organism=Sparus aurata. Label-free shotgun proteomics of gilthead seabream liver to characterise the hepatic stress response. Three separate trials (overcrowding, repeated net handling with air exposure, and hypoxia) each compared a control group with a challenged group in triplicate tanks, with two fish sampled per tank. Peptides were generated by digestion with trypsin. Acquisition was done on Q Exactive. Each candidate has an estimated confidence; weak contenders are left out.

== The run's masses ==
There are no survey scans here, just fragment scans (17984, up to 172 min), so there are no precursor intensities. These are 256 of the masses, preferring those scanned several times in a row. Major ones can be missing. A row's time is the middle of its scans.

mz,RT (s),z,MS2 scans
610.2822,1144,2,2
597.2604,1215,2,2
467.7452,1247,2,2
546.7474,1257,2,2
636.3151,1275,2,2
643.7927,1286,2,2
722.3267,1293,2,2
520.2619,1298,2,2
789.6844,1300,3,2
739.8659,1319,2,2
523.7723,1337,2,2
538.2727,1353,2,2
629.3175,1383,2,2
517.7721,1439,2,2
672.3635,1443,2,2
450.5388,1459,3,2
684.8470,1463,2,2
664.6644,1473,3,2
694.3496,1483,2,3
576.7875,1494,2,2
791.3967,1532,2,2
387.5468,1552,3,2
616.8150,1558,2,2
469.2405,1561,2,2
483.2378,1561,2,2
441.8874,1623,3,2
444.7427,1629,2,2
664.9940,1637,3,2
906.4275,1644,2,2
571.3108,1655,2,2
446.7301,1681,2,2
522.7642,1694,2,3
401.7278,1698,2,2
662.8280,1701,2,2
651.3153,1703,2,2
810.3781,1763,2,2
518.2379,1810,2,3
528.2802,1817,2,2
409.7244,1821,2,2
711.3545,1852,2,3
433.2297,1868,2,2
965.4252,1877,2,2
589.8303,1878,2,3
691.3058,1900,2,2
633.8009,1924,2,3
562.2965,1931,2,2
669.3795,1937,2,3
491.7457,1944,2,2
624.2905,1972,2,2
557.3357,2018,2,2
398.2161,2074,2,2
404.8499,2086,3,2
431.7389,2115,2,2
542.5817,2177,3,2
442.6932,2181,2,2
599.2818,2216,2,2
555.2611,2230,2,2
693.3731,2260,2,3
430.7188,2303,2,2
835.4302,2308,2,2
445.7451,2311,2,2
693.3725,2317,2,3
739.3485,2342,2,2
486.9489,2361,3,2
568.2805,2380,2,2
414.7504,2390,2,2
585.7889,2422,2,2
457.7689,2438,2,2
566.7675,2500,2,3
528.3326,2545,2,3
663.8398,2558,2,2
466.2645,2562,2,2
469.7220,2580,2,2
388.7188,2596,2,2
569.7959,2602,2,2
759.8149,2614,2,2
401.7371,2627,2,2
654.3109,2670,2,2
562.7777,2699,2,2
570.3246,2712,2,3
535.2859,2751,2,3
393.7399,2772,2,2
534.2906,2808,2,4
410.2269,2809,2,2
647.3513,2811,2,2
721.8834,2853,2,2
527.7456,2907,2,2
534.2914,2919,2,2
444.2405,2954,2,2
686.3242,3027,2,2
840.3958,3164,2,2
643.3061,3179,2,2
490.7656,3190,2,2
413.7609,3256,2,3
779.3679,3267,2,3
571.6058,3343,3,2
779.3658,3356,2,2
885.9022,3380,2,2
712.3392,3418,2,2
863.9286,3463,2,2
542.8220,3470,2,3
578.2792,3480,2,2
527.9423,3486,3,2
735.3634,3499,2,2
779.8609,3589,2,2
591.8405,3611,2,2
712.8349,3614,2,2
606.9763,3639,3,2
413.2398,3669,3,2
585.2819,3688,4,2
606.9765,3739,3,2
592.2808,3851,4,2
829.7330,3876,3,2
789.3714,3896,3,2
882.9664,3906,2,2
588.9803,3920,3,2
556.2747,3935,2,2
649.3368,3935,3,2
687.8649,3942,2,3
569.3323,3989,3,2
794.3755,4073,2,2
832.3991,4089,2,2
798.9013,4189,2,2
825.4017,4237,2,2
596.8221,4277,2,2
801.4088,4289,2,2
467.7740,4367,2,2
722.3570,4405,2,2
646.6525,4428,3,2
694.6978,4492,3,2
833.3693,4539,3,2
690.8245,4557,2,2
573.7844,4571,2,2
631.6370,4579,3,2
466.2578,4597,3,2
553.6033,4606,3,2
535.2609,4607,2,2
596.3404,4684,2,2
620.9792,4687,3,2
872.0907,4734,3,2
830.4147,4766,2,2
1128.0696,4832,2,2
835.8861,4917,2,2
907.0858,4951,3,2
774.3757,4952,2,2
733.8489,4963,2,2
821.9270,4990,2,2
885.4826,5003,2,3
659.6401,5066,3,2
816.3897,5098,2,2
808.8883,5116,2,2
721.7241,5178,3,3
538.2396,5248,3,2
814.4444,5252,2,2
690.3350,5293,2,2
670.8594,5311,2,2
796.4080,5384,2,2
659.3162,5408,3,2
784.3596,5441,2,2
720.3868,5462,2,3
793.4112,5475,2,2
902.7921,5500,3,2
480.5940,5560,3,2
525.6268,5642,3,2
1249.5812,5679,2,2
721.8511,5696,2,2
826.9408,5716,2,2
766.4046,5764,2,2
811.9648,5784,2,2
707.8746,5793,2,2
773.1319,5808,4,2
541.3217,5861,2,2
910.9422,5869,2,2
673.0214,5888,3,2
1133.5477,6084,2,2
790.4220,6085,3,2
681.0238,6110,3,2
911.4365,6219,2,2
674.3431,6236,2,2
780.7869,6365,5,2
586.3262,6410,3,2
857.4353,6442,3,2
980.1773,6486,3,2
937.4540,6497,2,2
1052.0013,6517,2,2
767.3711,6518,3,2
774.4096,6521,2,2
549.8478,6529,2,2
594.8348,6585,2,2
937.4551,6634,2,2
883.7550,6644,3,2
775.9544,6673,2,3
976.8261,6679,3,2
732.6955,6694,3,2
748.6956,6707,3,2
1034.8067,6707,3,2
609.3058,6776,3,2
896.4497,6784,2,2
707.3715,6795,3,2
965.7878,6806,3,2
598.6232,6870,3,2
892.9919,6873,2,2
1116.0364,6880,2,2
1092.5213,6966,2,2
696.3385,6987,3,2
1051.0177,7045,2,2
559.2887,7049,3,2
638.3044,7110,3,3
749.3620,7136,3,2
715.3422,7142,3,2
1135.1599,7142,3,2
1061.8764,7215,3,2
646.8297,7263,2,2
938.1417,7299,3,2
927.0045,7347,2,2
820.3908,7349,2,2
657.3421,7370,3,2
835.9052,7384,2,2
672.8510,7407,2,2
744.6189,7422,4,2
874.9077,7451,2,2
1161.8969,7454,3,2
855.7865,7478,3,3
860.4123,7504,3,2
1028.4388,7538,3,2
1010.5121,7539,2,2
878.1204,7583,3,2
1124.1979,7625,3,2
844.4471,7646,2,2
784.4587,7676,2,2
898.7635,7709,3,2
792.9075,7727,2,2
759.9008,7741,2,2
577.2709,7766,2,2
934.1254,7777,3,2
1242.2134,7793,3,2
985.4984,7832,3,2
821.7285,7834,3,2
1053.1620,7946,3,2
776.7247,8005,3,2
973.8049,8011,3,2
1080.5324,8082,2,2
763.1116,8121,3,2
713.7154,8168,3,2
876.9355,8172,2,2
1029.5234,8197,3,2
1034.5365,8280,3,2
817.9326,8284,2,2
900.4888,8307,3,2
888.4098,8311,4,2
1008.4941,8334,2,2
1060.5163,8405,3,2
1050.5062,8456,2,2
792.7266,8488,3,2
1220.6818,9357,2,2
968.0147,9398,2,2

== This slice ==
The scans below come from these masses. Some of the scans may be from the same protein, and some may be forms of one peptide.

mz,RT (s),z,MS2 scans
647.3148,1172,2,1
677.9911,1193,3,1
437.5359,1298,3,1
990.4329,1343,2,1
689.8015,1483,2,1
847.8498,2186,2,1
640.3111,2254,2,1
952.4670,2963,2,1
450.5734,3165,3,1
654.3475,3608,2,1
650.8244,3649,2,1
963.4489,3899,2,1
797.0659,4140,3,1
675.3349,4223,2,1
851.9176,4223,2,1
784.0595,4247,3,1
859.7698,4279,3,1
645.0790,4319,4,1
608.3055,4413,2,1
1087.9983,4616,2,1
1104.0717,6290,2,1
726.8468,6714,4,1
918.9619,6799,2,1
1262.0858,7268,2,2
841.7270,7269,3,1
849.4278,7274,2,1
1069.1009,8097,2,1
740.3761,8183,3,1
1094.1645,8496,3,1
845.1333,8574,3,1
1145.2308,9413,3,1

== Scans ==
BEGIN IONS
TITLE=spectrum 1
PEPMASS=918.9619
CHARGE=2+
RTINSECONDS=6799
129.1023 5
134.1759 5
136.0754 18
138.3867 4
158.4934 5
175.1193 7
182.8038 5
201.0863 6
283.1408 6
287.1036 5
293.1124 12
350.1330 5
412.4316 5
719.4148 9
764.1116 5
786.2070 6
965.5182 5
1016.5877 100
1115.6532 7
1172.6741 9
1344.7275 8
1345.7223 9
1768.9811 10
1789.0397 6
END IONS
Call: AEYEGDGVPTVFVAVAGR, probability 90%
Protein: PurE domain-containing protein (PAICS, A0A671TYT7)
Peak annotations: Y immonium at 136.0754 | y1 at 175.1193 | b2 at 201.0863 | EY internal at 293.1124 | YEG internal at 350.1330 | y7 at 719.4148 | y10 at 1016.5877 | y11 at 1115.6532 | y12 at 1172.6741 | y14 at 1344.7275 | y14 iso1 at 1345.7223

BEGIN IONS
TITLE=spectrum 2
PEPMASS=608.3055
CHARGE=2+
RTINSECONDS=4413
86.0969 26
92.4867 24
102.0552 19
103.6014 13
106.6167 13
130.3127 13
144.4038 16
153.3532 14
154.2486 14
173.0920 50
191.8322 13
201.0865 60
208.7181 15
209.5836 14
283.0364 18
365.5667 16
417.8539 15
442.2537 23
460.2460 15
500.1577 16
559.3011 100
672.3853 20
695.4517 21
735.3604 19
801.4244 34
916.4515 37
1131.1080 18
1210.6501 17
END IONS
Call: AEVDELPGMVR, probability 99%
Protein: Glycine--tRNA ligase (GARS1, A0A671WF47)
Peak annotations: L/I immonium at 86.0969 | E immonium at 102.0552 | a2 at 173.0920 | b2 at 201.0865 | y5 at 559.3011 | y6 at 672.3853 | y7 at 801.4244 | y8 at 916.4515

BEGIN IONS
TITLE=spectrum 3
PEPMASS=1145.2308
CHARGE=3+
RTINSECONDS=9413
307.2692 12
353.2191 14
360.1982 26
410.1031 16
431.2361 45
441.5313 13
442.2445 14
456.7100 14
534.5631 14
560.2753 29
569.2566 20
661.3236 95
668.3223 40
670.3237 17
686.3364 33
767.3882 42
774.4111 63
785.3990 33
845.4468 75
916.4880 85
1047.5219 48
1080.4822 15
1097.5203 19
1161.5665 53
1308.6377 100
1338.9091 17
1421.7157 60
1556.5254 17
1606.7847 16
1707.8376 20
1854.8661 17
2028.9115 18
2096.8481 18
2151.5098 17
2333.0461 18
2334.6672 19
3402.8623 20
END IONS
Call: EGESIAVVMLSGVQYYTGQLFNMAAITEAGQR, probability 90%
Protein: Kynureninase (KYNU, A0A671YUM8)
Peak annotations: y3 at 360.1982 | y4 at 431.2361 | y5 at 560.2753 | b6-H2O at 569.2566 | y6 at 661.3236 | b7-H2O at 668.3223 | b7 at 686.3364 | b8-H2O at 767.3882 | y7 at 774.4111 | b8 at 785.3990 | y8 at 845.4468 | y9 at 916.4880 | y10 at 1047.5219 | y11 at 1161.5665 | y12 at 1308.6377 | y13 at 1421.7157 | y15 at 1606.7847 | y16 at 1707.8376

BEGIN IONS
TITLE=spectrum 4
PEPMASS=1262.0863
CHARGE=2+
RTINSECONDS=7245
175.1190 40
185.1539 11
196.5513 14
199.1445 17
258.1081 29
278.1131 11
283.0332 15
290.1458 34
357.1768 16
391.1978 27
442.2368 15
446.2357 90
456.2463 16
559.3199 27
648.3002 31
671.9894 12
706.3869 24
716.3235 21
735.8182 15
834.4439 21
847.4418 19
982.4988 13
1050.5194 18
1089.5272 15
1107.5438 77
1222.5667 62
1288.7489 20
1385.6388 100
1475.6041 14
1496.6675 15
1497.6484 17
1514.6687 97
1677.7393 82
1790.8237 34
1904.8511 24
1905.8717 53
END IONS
Call: VVAGEYNLYEYDGSEQFIGVDR, probability 99%
Protein: Elastase-1-like (LOC115570425, A0A671XNM8)
Peak annotations: y1 at 175.1190 | b2 at 199.1445 | EQ internal at 258.1081 | YN internal at 278.1131 | y2 at 290.1458 | VAGE internal at 357.1768 | YNL internal at 391.1978 | y4 at 446.2357 | b5 at 456.2463 | y5 at 559.3199 | y6 at 706.3869 | b7-NH3 at 716.3235 | y7 at 834.4439 | y9 at 1050.5194 | y10-H2O at 1089.5272 | y10 at 1107.5438 | y11 at 1222.5667 | y12 at 1385.6388 | y13-H2O at 1496.6675 | y13-NH3 at 1497.6484 | y13 at 1514.6687 | y14 at 1677.7393 | y15 at 1790.8237 | y16 at 1904.8511

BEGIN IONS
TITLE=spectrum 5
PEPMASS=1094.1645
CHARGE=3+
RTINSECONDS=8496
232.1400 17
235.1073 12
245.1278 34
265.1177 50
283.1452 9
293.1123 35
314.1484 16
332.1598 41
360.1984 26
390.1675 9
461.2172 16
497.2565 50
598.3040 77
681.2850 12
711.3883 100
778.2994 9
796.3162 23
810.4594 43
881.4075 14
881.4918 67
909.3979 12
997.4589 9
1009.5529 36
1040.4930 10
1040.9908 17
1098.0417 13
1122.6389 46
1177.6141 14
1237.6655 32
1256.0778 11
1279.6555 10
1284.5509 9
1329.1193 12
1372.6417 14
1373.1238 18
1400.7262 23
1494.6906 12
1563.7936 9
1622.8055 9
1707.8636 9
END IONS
Call: YEPFSFSDDIGSNNSGYYDLQAVLTHQGR, probability 99%
Protein: Ubiquitin carboxyl-terminal hydrolase (USP14, A0A671Y160)
Peak annotations: y2 at 232.1400 | FS internal at 235.1073 | PF internal at 245.1278 | a2 at 265.1177 | b2 at 293.1123 | PFS-H2O internal at 314.1484 | PFS internal at 332.1598 | y3 at 360.1984 | b3 at 390.1675 | y4 at 497.2565 | y5 at 598.3040 | PFSFSD internal at 681.2850 | y6 at 711.3883 | y7 at 810.4594 | y8 at 881.4918 | y9 at 1009.5529 | y19(2+) at 1040.4930 | y19(2+) iso1 at 1040.9908 | y10 at 1122.6389 | y11 at 1237.6655 | y24(2+) at 1329.1193 | y25(2+) at 1372.6417 | y12 at 1400.7262 | y27(2+) at 1494.6906 | y13 at 1563.7936 | y15 at 1707.8636

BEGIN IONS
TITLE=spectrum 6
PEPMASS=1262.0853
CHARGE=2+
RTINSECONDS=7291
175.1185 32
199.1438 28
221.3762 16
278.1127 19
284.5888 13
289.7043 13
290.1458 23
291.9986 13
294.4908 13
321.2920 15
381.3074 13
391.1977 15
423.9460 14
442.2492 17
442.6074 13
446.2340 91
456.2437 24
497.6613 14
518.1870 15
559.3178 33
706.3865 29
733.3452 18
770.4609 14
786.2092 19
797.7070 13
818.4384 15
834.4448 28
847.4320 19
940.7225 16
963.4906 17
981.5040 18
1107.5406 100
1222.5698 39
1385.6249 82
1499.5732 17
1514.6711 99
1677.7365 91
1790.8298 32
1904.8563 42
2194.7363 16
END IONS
Same precursor as scan 4. The peaks in common include scan 4's y7, y10, y11, y12, y13, y14, y15 and y16.
Call: VVAGEYNLYEYDGSEQFIGVDR, probability 99%
Protein: Elastase-1-like (LOC115570425, A0A671XNM8)
Peak annotations: y1 at 175.1185 | b2 at 199.1438 | YN internal at 278.1127 | y2 at 290.1458 | YNL internal at 391.1977 | y4 at 446.2340 | b5 at 456.2437 | y5 at 559.3178 | y6 at 706.3865 | b7 at 733.3452 | y7 at 834.4448 | y8 at 963.4906 | y10 at 1107.5406 | y11 at 1222.5698 | y12 at 1385.6249 | y13 at 1514.6711 | y14 at 1677.7365 | y15 at 1790.8298 | y16 at 1904.8563

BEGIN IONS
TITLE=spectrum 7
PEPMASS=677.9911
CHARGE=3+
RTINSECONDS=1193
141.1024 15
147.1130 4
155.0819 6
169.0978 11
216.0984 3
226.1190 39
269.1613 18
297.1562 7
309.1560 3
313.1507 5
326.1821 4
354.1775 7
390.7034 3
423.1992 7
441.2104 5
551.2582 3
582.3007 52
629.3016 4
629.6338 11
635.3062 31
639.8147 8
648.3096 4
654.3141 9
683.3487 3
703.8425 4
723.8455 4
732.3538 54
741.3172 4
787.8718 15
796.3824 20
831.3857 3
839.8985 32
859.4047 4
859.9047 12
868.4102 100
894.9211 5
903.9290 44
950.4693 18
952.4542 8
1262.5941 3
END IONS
Call: AGPAGSQGQDGRP[Oxidation]GPP[Oxidation]GPSGPR, probability 60%; alternatively AGPAGSQGQDGRP[Oxidation]GPPGP[Oxidation]SGPR, probability 5%; alternatively AGPAGSQGQDGRP[Oxidation]GPPGPSGP[Oxidation]R, probability 5%
Same sequence; the site is what is uncertain.
Protein: Collagen, type I, alpha 1b (COL1A1, A0A671YFV1), if the peptide is right
Peak annotations for the leading candidate: PA-CO internal at 141.1024 | GP internal at 155.0819 | PA internal at 169.0978 | SQ internal at 216.0984 | b3 at 226.1190 | a4 at 269.1613 | b4 at 297.1562 | PAGS internal at 313.1507 | a5 at 326.1821 | b5 at 354.1775 | y8(2+) at 390.7034 | b6-H2O at 423.1992 | b6 at 441.2104 | b7-H2O at 551.2582 | y12(2+) at 582.3007 | y20(3+) at 635.3062 | y13(2+) at 639.8147 | y21(3+) at 654.3141 | y7 at 683.3487 | y14(2+) at 703.8425 | y15-NH3(2+) at 723.8455 | y15(2+) at 732.3538 | y16-NH3(2+) at 787.8718 | y16(2+) at 796.3824 | y17-NH3(2+) at 831.3857 | y17(2+) at 839.8985 | y18-H2O(2+) at 859.4047 | y18-NH3(2+) at 859.9047 | y18(2+) at 868.4102 | y19-H2O(2+) at 894.9211 | y19(2+) at 903.9290 | y10 at 950.4693 | y20(2+) at 952.4542

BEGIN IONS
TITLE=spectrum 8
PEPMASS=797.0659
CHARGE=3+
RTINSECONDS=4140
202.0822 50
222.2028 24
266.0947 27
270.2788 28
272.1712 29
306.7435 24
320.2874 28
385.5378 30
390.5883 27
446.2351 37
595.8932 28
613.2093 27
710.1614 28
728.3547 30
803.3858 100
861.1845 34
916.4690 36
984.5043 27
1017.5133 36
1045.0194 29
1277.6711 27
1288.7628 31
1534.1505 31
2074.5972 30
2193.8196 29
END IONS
Call: NSVTSRPLEGETTTLEEVSSPR, probability 90%
Protein: Fibronectin (FN1, A0A671XPU4)
Peak annotations: b2 at 202.0822 | y2 at 272.1712 | y4 at 446.2351 | b14-H2O(2+) at 728.3547 | y7 at 803.3858 | y8 at 916.4690 | b9 at 984.5043 | y9 at 1017.5133 | y19(2+) at 1045.0194

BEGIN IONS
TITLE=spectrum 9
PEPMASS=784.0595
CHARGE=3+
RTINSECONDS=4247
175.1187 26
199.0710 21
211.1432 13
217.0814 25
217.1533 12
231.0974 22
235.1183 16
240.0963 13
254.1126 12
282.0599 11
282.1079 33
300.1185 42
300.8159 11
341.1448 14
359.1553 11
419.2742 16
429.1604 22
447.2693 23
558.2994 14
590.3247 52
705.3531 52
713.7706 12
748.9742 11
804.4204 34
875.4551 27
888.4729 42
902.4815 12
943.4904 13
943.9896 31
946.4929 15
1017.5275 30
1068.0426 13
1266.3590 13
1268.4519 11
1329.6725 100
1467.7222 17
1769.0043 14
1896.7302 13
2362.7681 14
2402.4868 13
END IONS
Call: DTTEQPLVHPGSAAAAVDSASAVR, probability 90%
Protein: Carnitine O-palmitoyltransferase 2, mitochondrial (CPT2, A0A671UYL3)
Peak annotations: y1 at 175.1187 | b2-H2O at 199.0710 | PL internal at 211.1432 | b2 at 217.0814 | TE internal at 231.0974 | HP internal at 235.1183 | b3-H2O at 300.1185 | TEQ-H2O internal at 341.1448 | TEQ internal at 359.1553 | b4-H2O at 429.1604 | PLVH internal at 447.2693 | y6 at 590.3247 | y7 at 705.3531 | y8 at 804.4204 | y9 at 875.4551 | y19(2+) at 888.4729 | y20-H2O(2+) at 943.4904 | y20-NH3(2+) at 943.9896 | y10 at 946.4929 | y11 at 1017.5275 | y15 at 1329.6725

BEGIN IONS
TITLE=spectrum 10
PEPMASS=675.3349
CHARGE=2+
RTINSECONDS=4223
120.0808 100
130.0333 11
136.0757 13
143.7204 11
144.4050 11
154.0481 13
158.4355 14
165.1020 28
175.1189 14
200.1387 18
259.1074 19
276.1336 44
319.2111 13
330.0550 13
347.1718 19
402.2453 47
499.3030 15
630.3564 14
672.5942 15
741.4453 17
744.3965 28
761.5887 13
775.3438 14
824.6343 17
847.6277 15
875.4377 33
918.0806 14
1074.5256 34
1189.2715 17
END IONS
Call: FQAQMNLDGVAR, probability 99%
Protein: Dicarboxylate carrier UCP2 (UCP1, A0A671VW90)
Peak annotations: F immonium at 120.0808 | y1 at 175.1189 | b2-NH3 at 259.1074 | b2 at 276.1336 | b3 at 347.1718 | y4 at 402.2453 | y6 at 630.3564 | y7 at 744.3965 | y8 at 875.4377 | y10 at 1074.5256

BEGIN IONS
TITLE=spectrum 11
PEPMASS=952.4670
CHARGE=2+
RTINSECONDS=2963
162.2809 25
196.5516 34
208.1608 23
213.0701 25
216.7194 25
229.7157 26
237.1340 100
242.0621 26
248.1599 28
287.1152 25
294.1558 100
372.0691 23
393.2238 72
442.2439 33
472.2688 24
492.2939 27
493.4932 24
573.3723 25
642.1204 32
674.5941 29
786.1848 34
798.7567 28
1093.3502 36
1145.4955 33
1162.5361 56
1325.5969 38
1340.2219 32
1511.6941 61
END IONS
Call: VHGVVSYGPAGMC[Carbamidomethyl]NQVTK, probability 90%
Protein: Elastase-1-like (LOC115570425, A0A671XNM8)
Peak annotations: b2 at 237.1340 | y2 at 248.1599 | b3 at 294.1558 | b4 at 393.2238 | b5 at 492.2939 | y11 at 1162.5361 | y12 at 1325.5969 | y14 at 1511.6941

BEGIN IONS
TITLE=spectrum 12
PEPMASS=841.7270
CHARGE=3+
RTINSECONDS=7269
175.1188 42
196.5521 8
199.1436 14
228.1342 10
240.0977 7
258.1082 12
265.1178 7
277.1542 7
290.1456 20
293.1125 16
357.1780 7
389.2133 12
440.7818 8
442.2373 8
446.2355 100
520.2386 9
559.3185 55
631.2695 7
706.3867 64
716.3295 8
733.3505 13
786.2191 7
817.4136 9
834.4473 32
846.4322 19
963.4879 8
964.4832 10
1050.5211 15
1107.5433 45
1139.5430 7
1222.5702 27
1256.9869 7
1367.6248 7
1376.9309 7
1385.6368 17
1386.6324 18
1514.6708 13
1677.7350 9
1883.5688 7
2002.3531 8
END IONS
The same neutral mass as scan 4, in a different charge state and at about the same time. Recurring here: scan 4's y6, y7, y9, y10, y11, y12, y13 and y14.
Call: VVAGEYNLYEYDGSEQFIGVDR, probability 99%
Protein: Elastase-1-like (LOC115570425, A0A671XNM8)
Peak annotations: y1 at 175.1188 | b2 at 199.1436 | NL internal at 228.1342 | EQ-H2O internal at 240.0977 | EQ internal at 258.1082 | EY-CO internal at 265.1178 | LY internal at 277.1542 | y2 at 290.1456 | EY internal at 293.1125 | VAGE internal at 357.1780 | y3 at 389.2133 | y4 at 446.2355 | EYNL internal at 520.2386 | y5 at 559.3185 | y6 at 706.3867 | b7-NH3 at 716.3295 | b7 at 733.3505 | y7-NH3 at 817.4136 | y7 at 834.4473 | b8 at 846.4322 | y8 at 963.4879 | y8 iso1 at 964.4832 | y9 at 1050.5211 | y10 at 1107.5433 | y11 at 1222.5702 | y12-H2O at 1367.6248 | y12 at 1385.6368 | y12 iso1 at 1386.6324 | y13 at 1514.6708 | y14 at 1677.7350

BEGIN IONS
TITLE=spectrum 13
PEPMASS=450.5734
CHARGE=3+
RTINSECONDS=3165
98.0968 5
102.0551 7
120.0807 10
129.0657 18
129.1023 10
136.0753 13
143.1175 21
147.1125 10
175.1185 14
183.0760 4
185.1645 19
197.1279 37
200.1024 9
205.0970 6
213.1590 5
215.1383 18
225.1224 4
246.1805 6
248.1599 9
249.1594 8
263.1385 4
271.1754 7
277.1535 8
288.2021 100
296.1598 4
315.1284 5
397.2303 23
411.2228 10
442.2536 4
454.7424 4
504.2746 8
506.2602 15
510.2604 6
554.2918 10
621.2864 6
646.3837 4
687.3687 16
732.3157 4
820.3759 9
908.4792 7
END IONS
Call: not identified

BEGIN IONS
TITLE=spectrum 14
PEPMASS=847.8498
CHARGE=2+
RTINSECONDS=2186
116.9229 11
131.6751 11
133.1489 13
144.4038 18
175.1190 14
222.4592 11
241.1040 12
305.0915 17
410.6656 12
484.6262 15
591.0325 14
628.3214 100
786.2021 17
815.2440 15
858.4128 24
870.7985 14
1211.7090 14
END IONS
Call: GSC[Carbamidomethyl]MADGSATEPPVC[Carbamidomethyl]R, probability 90%
Protein: Beta-2-glycoprotein 1 (APOH, A0A671UAX0)
Peak annotations: y1 at 175.1190 | b3 at 305.0915 | y5 at 628.3214 | y7 at 858.4128

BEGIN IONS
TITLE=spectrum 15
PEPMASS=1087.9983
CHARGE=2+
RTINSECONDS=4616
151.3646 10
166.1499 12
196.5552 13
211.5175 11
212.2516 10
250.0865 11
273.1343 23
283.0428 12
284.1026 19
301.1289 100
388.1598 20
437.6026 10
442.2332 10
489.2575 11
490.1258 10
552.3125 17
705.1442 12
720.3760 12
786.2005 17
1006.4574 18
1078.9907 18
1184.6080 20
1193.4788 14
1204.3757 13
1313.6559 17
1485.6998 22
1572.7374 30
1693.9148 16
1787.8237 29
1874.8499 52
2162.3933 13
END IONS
Call: YHSSQSGDETTSLTEYLTR, probability 99%
Protein: Heat shock protein 90, alpha (cytosolic), class B member 1 (HSP90AB1, A0A671UEE4)
Peak annotations: a2 at 273.1343 | b2 at 301.1289 | b3 at 388.1598 | y4 at 552.3125 | y18(2+) at 1006.4574 | precursor-H2O(2+) at 1078.9907 | y10 at 1184.6080 | b11 at 1193.4788 | y11 at 1313.6559 | y13 at 1485.6998 | y14 at 1572.7374 | y16 at 1787.8237 | y17 at 1874.8499

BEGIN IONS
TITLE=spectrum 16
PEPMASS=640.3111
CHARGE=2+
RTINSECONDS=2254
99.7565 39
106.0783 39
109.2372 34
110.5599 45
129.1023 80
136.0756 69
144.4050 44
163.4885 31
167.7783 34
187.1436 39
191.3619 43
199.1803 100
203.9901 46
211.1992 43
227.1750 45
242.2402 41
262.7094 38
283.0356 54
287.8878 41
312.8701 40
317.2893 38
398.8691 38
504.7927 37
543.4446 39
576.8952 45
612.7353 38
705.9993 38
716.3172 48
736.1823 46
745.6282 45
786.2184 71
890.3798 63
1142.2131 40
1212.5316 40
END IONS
Call: ILYSSPEEGER, probability 90%
Protein: Fibronectin (FN1, A0A671XPU4)
Peak annotations: Y immonium at 136.0756 | a2 at 199.1803 | b2 at 227.1750 | y6 at 716.3172 | y8 at 890.3798

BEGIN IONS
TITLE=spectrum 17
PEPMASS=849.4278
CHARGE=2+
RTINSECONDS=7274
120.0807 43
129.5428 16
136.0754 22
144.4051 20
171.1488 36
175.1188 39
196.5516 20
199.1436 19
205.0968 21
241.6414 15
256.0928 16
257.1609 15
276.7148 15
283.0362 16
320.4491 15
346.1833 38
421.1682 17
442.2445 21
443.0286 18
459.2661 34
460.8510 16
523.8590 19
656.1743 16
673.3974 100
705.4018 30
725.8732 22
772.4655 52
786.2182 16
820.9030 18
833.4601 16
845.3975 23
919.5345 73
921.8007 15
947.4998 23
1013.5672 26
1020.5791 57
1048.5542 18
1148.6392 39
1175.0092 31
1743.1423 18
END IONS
Call: FGTDEQTFVTILGNR, probability 99%
Protein: Annexin (ANXA5, A0A671YXJ0)
Peak annotations: F immonium at 120.0807 | y1 at 175.1188 | b2 at 205.0968 | y3 at 346.1833 | b4 at 421.1682 | y4-NH3 at 442.2445 | y4 at 459.2661 | y6 at 673.3974 | y7 at 772.4655 | y8 at 919.5345 | y9 at 1020.5791 | y10 at 1148.6392

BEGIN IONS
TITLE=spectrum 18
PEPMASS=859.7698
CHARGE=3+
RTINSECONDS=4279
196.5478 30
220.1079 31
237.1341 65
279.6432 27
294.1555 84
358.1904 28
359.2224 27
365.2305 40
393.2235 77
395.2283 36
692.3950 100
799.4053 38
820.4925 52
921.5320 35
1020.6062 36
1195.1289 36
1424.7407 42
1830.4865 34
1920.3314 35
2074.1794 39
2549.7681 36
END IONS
Against scan 11, this peptide measures about 673.37 Da heavier. Shared peaks include scan 11's b2, b3 and b4. Moved by the same mass: scan 11's y2 to 921.5320 (y8 here).
Call: VHGVVSYGPAGMC[Carbamidomethyl]NQVTKPTVFTK, probability 90%
Protein: Elastase-1-like (LOC115570425, A0A671XNM8)
Peak annotations: b2 at 237.1341 | b3 at 294.1555 | a4 at 365.2305 | b4 at 393.2235 | y3 at 395.2283 | y6 at 692.3950 | b8 at 799.4053 | y7 at 820.4925 | y8 at 921.5320 | y9 at 1020.6062

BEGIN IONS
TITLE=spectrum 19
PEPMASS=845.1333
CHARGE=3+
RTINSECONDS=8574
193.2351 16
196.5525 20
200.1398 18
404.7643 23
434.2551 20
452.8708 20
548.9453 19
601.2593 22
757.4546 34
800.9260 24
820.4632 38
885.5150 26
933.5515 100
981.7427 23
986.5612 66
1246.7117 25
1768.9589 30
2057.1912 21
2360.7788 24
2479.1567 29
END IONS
Call: LQLGTHGLLPPC[Carbamidomethyl]FITQEVQLLR, probability 90%
Protein: Malic enzyme (ME1, A0A671WGN2)
Peak annotations: y7-H2O(2+) at 434.2551 | y6 at 757.4546 | y13(2+) at 800.9260 | b8 at 820.4632 | y7 at 885.5150 | b9 at 933.5515 | y8 at 986.5612 | y10 at 1246.7117

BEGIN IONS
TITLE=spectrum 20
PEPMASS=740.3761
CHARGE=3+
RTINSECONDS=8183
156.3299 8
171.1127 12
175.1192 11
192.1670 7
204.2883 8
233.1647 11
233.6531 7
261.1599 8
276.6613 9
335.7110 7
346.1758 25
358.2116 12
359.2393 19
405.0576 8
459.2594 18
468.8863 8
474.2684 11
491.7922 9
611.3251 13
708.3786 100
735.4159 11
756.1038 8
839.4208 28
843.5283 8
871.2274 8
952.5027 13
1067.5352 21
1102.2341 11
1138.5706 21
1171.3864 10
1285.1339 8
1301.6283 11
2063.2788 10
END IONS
Call: TPFLLSGTTYADLMPHDLAR, probability 99%
Protein: Trifunctional enzyme subunit beta, mitochondrial (HADHB, A0A671VLM2)
Peak annotations: a2 at 171.1127 | y1 at 175.1192 | FL-CO internal at 233.1647 | FL internal at 261.1599 | b3 at 346.1758 | PFL internal at 358.2116 | y3 at 359.2393 | b4 at 459.2594 | y4 at 474.2684 | y5 at 611.3251 | y6 at 708.3786 | y7 at 839.4208 | y8 at 952.5027 | y9 at 1067.5352 | y10 at 1138.5706 | y11 at 1301.6283

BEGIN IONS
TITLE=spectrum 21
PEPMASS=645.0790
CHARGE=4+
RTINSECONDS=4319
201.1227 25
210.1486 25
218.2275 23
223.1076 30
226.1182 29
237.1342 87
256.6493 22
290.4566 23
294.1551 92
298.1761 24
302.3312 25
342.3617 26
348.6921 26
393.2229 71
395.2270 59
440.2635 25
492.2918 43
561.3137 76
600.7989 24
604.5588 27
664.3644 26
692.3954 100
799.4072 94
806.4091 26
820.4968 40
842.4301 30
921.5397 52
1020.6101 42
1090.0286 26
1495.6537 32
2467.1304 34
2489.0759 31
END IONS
The same neutral mass as scan 18, at another charge. The peaks in common include scan 18's b3, b4, b8, y3, y6, y7, y8 and y9.
Call: VHGVVSYGPAGMC[Carbamidomethyl]NQVTKPTVFTK, probability 90%
Protein: Elastase-1-like (LOC115570425, A0A671XNM8)
Peak annotations: VT internal at 201.1227 | GPA internal at 226.1182 | b2 at 237.1342 | b3 at 294.1551 | y5(2+) at 298.1761 | b4 at 393.2229 | y3 at 395.2270 | b5 at 492.2918 | b6-H2O at 561.3137 | y6 at 692.3954 | b8 at 799.4072 | y7 at 820.4968 | y8 at 921.5397 | y9 at 1020.6101

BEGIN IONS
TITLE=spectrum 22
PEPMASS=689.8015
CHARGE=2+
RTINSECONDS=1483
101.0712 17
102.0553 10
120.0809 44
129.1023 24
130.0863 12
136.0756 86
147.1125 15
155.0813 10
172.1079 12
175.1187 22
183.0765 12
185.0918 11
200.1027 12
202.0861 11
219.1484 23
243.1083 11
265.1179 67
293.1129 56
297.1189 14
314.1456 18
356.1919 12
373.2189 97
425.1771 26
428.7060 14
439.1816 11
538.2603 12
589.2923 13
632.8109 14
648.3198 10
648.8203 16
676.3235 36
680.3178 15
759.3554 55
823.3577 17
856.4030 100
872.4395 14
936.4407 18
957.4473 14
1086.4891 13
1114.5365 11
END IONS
Call: YEETPPEDEAAK, probability 90%
Protein: Histocompatibility (minor) 13 (HM13, A0A671YRY8)
Peak annotations: E immonium at 102.0553 | y1-H2O at 129.1023 | y1-NH3 at 130.0863 | Y immonium at 136.0756 | y1 at 147.1125 | a2 at 265.1179 | b2 at 293.1129 | y8(2+) at 428.7060 | PPED internal at 439.1816 | y7 at 759.3554 | y8 at 856.4030 | y9 at 957.4473 | y10 at 1086.4891
Another precursor seems to contribute: QANQLM[Oxidation]STDPTR/2 at m/z 689.32, with y1 at 175.1187 | b2 at 200.1027 | b3 at 314.1456 | y3 at 373.2189 | y5 at 589.2923 | y6 at 676.3235 | y7 at 823.3577 | y8 at 936.4407

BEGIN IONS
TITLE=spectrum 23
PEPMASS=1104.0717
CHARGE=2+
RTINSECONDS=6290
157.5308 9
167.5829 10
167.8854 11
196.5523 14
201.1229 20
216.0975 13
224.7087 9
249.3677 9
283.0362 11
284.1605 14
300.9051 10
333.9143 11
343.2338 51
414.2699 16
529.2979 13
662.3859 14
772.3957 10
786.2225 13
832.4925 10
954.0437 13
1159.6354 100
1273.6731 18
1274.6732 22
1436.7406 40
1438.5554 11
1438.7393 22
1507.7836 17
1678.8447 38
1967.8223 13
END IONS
Call: VTTNIGNAYNPETGIFTAPVK, probability 99%
Protein: C1q domain-containing protein (A0A671TWC6)
Peak annotations: b2 at 201.1229 | TN internal at 216.0975 | b3-H2O at 284.1605 | y3 at 343.2338 | y4 at 414.2699 | b5 at 529.2979 | y6 at 662.3859 | y8 at 832.4925 | y11 at 1159.6354 | y12 at 1273.6731 | y12 iso1 at 1274.6732 | y13 at 1436.7406 | y14 at 1507.7836 | y16 at 1678.8447

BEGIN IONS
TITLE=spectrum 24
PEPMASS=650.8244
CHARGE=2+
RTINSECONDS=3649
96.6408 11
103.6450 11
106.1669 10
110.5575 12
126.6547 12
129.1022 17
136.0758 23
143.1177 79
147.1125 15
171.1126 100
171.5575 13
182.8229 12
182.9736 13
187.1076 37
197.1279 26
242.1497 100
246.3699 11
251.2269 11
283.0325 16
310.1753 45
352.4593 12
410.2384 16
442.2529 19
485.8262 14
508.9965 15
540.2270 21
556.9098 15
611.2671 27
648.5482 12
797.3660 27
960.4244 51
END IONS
Call: VAAVYSVADDYK, probability 99%
Protein: WD repeat domain 1 (WDR1, A0A671UEA4)
Peak annotations: y1-H2O at 129.1022 | Y immonium at 136.0758 | a2 at 143.1177 | y1 at 147.1125 | b2 at 171.1126 | SV internal at 187.1076 | b3 at 242.1497 | y2 at 310.1753 | y4 at 540.2270 | y5 at 611.2671 | y7 at 797.3660 | y8 at 960.4244

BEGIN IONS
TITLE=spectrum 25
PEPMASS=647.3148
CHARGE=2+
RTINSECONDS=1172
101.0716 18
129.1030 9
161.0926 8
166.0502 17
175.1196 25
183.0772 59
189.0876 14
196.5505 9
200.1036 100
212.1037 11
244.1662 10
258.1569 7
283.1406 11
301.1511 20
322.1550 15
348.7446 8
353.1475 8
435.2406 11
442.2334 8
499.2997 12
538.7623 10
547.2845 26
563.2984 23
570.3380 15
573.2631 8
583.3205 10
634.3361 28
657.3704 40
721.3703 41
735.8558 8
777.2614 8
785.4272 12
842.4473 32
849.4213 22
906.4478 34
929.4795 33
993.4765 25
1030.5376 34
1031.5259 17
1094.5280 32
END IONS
Call: AQTSGQSAQIM[Oxidation]R, probability 99%
Protein: Glycine--tRNA ligase (GARS1, A0A671WF47)
Peak annotations: Q immonium at 101.0716 | TS-CO internal at 161.0926 | y1 at 175.1196 | b2-NH3 at 183.0772 | TS internal at 189.0876 | b2 at 200.1036 | y2-CH4SO at 258.1569 | b3-H2O at 283.1406 | b3 at 301.1511 | y2 at 322.1550 | y3 at 435.2406 | y4-CH4SO at 499.2997 | y10-H2O(2+) at 538.7623 | y4 at 563.2984 | y5-CH4SO at 570.3380 | b6 at 573.2631 | y5 at 634.3361 | y6-CH4SO at 657.3704 | y6 at 721.3703 | y7-CH4SO at 785.4272 | y8-CH4SO at 842.4473 | y7 at 849.4213 | y8 at 906.4478 | y9-CH4SO at 929.4795 | y9 at 993.4765 | y10 at 1094.5280

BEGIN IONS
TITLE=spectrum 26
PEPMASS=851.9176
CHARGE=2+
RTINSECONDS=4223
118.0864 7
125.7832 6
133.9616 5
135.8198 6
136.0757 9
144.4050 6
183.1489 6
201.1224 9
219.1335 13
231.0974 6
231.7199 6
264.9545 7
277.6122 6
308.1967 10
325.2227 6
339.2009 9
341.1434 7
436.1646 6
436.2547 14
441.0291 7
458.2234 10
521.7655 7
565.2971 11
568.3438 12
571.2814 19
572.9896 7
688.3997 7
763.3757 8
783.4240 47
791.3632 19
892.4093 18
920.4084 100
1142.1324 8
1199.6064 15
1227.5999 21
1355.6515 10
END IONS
Call: VERADGYEPPIQETV, probability 99%
Protein: Small ribosomal subunit protein eS1 (RPS3A, A0A671TUS6)
Peak annotations: y1 at 118.0864 | Y immonium at 136.0757 | a2 at 201.1224 | y2 at 219.1335 | ET internal at 231.0974 | PPI internal at 308.1967 | PIQ internal at 339.2009 | PPIQ internal at 436.2547 | y4-H2O at 458.2234 | PPIQE internal at 565.2971 | b5 at 571.2814 | a7 at 763.3757 | y7 at 783.4240 | b7 at 791.3632 | a8 at 892.4093 | b8 at 920.4084 | a11 at 1199.6064 | b11 at 1227.5999 | b12 at 1355.6515

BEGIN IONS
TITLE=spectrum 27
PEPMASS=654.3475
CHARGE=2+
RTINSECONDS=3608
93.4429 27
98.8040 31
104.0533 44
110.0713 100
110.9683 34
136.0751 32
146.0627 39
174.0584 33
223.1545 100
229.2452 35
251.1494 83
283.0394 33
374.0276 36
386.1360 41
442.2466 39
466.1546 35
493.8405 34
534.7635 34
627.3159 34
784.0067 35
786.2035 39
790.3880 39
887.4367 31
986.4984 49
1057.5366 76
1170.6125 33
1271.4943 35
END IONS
Call: HLAVEWGPSGVR, probability 90%
Protein: Peroxisomal 2,4-dienoyl-CoA reductase [(3E)-enoyl-CoA-producing] (DECR2, A0A671WMU6)
Peak annotations: H immonium at 110.0713 | a2 at 223.1545 | b2 at 251.1494 | y8 at 887.4367 | y9 at 986.4984 | y10 at 1057.5366 | y11 at 1170.6125

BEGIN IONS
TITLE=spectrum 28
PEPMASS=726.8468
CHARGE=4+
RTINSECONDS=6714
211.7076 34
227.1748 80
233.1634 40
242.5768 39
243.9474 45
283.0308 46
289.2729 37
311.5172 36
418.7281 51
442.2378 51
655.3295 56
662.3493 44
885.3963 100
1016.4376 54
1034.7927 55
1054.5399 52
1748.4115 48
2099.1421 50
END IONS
Call: LLTEPTGHLIGVDYSEYMHQMANER, probability 60%
Protein: Zgc:194242 (zgc:194242, A0A671U2V1), if the peptide is right
Peak annotations: b2 at 227.1748 | y7 at 885.3963 | y8 at 1016.4376

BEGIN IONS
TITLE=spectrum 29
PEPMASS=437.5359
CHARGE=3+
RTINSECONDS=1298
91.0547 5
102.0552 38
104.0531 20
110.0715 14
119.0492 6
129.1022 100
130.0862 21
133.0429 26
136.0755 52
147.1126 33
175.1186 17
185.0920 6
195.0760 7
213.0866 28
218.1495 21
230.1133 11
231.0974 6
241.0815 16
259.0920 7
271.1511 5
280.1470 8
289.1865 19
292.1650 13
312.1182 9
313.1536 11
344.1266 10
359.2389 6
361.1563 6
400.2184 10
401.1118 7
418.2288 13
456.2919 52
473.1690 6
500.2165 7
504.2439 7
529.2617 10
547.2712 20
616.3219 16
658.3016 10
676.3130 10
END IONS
Call: YKPDMEEEAAK, probability 99%
Protein: Proteasome subunit beta (PSMB7, A0A671XMX3)
Peak annotations: E immonium at 102.0552 | M immonium at 104.0531 | y1-H2O at 129.1022 | y1-NH3 at 130.0862 | Y immonium at 136.0755 | y1 at 147.1126 | y2 at 218.1495 | y3 at 289.1865 | b2 at 292.1650 | PDM internal at 344.1266 | y4-H2O at 400.2184 | y4 at 418.2288 | PDME internal at 473.1690 | b4 at 504.2439 | y5-H2O at 529.2617 | y5 at 547.2712 | y6-H2O at 658.3016 | y6 at 676.3130

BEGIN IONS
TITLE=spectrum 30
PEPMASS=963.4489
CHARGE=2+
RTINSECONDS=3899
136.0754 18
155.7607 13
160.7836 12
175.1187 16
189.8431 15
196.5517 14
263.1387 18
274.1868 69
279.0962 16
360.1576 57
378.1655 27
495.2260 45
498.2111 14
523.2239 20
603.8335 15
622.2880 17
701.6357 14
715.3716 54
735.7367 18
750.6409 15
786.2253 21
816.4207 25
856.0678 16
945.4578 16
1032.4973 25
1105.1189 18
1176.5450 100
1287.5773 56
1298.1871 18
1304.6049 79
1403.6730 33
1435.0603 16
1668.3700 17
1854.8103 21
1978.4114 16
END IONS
Call: MLDYVQGSSETPQTDVR, probability 99%
Protein: Neutral alpha-glucosidase AB (GANAB, A0A671WPC5)
Peak annotations: Y immonium at 136.0754 | y1 at 175.1187 | YV internal at 263.1387 | y2 at 274.1868 | DY internal at 279.0962 | b3 at 360.1576 | DYV internal at 378.1655 | a4 at 495.2260 | b4 at 523.2239 | b5 at 622.2880 | y6 at 715.3716 | y7 at 816.4207 | y8 at 945.4578 | y9 at 1032.4973 | y11 at 1176.5450 | y12-NH3 at 1287.5773 | y12 at 1304.6049 | y13 at 1403.6730

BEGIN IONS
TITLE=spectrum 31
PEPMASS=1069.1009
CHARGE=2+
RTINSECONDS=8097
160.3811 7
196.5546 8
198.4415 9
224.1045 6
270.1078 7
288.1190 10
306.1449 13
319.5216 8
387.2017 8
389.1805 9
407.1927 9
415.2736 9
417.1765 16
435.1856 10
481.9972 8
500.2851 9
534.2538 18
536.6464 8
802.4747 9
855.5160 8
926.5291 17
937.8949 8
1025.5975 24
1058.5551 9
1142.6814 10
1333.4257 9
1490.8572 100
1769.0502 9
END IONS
Call: ESAFVIPGPTLVSPVQTPIGK, probability 90%
Protein: Deaminated glutathione amidase (NIT1, A0A671VH45)
Peak annotations: b3-H2O at 270.1078 | b3 at 288.1190 | SAF internal at 306.1449 | a4 at 407.1927 | b4-H2O at 417.1765 | b4 at 435.1856 | b5 at 534.2538 | y16(2+) at 802.4747 | y9 at 926.5291 | y10 at 1025.5975 | y15 at 1490.8572

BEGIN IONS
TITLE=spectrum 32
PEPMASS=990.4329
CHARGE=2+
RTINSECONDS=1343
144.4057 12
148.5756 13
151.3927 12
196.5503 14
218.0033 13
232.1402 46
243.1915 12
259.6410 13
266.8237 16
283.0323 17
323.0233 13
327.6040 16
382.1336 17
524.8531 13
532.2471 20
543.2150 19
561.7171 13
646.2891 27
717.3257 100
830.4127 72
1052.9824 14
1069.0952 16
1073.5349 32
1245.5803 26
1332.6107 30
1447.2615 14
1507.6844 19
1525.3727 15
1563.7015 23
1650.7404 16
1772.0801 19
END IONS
Call: GSQGSGSSSGDSGVIANGQDGR, probability 90%
Protein: H-2 class I histocompatibility antigen, L-D alpha chain-like (LOC115578632, A0A671TLP0)
Peak annotations: y2 at 232.1402 | y5 at 532.2471 | b7-H2O at 543.2150 | y6 at 646.2891 | y7 at 717.3257 | y8 at 830.4127 | y11 at 1073.5349 | y13 at 1245.5803 | y14 at 1332.6107 | y17 at 1563.7015 | y18 at 1650.7404

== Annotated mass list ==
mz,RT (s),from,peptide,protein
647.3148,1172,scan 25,AQTSGQSAQIM[Oxidation]R,GARS1
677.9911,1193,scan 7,AGPAGSQGQDGRP[Oxidation]GPP[Oxidation]GPSGPR (uncertain),"COL1A1, if the peptide is right"
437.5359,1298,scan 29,YKPDMEEEAAK,PSMB7
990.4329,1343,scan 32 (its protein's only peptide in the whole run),GSQGSGSSSGDSGVIANGQDGR,"H-2 class I histocompatibility antigen, L-D alpha chain-like (A0A671TLP0) (rests on one peptide)"
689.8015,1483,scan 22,YEETPPEDEAAK,HM13
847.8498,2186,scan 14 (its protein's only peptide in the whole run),GSC[Carbamidomethyl]MADGSATEPPVC[Carbamidomethyl]R,APOH (rests on one peptide)
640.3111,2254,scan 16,ILYSSPEEGER,FN1
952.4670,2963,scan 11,VHGVVSYGPAGMC[Carbamidomethyl]NQVTK,Elastase-1-like (A0A671XNM8)
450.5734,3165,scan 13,unknown,-
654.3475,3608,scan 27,HLAVEWGPSGVR,DECR2
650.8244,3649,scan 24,VAAVYSVADDYK,WDR1
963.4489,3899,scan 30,MLDYVQGSSETPQTDVR,GANAB
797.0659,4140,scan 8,NSVTSRPLEGETTTLEEVSSPR,FN1
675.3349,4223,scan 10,FQAQMNLDGVAR,UCP1
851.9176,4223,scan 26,VERADGYEPPIQETV,RPS3A
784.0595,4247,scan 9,DTTEQPLVHPGSAAAAVDSASAVR,CPT2
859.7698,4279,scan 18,VHGVVSYGPAGMC[Carbamidomethyl]NQVTKPTVFTK,Elastase-1-like (A0A671XNM8)
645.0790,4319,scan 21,VHGVVSYGPAGMC[Carbamidomethyl]NQVTKPTVFTK,Elastase-1-like (A0A671XNM8)
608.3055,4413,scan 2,AEVDELPGMVR,GARS1
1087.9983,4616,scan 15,YHSSQSGDETTSLTEYLTR,HSP90AB1
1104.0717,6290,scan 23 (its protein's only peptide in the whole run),VTTNIGNAYNPETGIFTAPVK,C1q domain-containing protein (A0A671TWC6) (rests on one peptide)
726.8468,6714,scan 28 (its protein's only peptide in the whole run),LLTEPTGHLIGVDYSEYMHQMANER (uncertain),"Zgc:194242 (A0A671U2V1), if the peptide is right (rests on one peptide)"
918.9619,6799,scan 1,AEYEGDGVPTVFVAVAGR,PAICS
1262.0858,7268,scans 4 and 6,VVAGEYNLYEYDGSEQFIGVDR,Elastase-1-like (A0A671XNM8)
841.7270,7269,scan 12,VVAGEYNLYEYDGSEQFIGVDR,Elastase-1-like (A0A671XNM8)
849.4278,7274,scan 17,FGTDEQTFVTILGNR,ANXA5
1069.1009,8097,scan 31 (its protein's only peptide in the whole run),ESAFVIPGPTLVSPVQTPIGK,NIT1 (rests on one peptide)
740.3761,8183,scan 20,TPFLLSGTTYADLMPHDLAR,HADHB
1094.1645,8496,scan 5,YEPFSFSDDIGSNNSGYYDLQAVLTHQGR,USP14
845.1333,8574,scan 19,LQLGTHGLLPPC[Carbamidomethyl]FITQEVQLLR,ME1
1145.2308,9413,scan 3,EGESIAVVMLSGVQYYTGQLFNMAAITEAGQR,KYNU

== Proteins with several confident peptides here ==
- Scans 2 and 25: 2 peptides of Glycine--tRNA ligase (GARS1, A0A671WF47). These scans cover residues 389-400 and 706-716 of its 744 residues.
- Scans 4, 6, 11, 12, 18 and 21: 3 peptides of Elastase-1-like (LOC115570425, A0A671XNM8). These scans cover residues 98-119 and 244-267 of its 279 residues.
- Scans 8 and 16: 2 peptides of Fibronectin (FN1, A0A671XPU4). These scans cover residues 1727-1737 and 1860-1881 of its 2413 residues.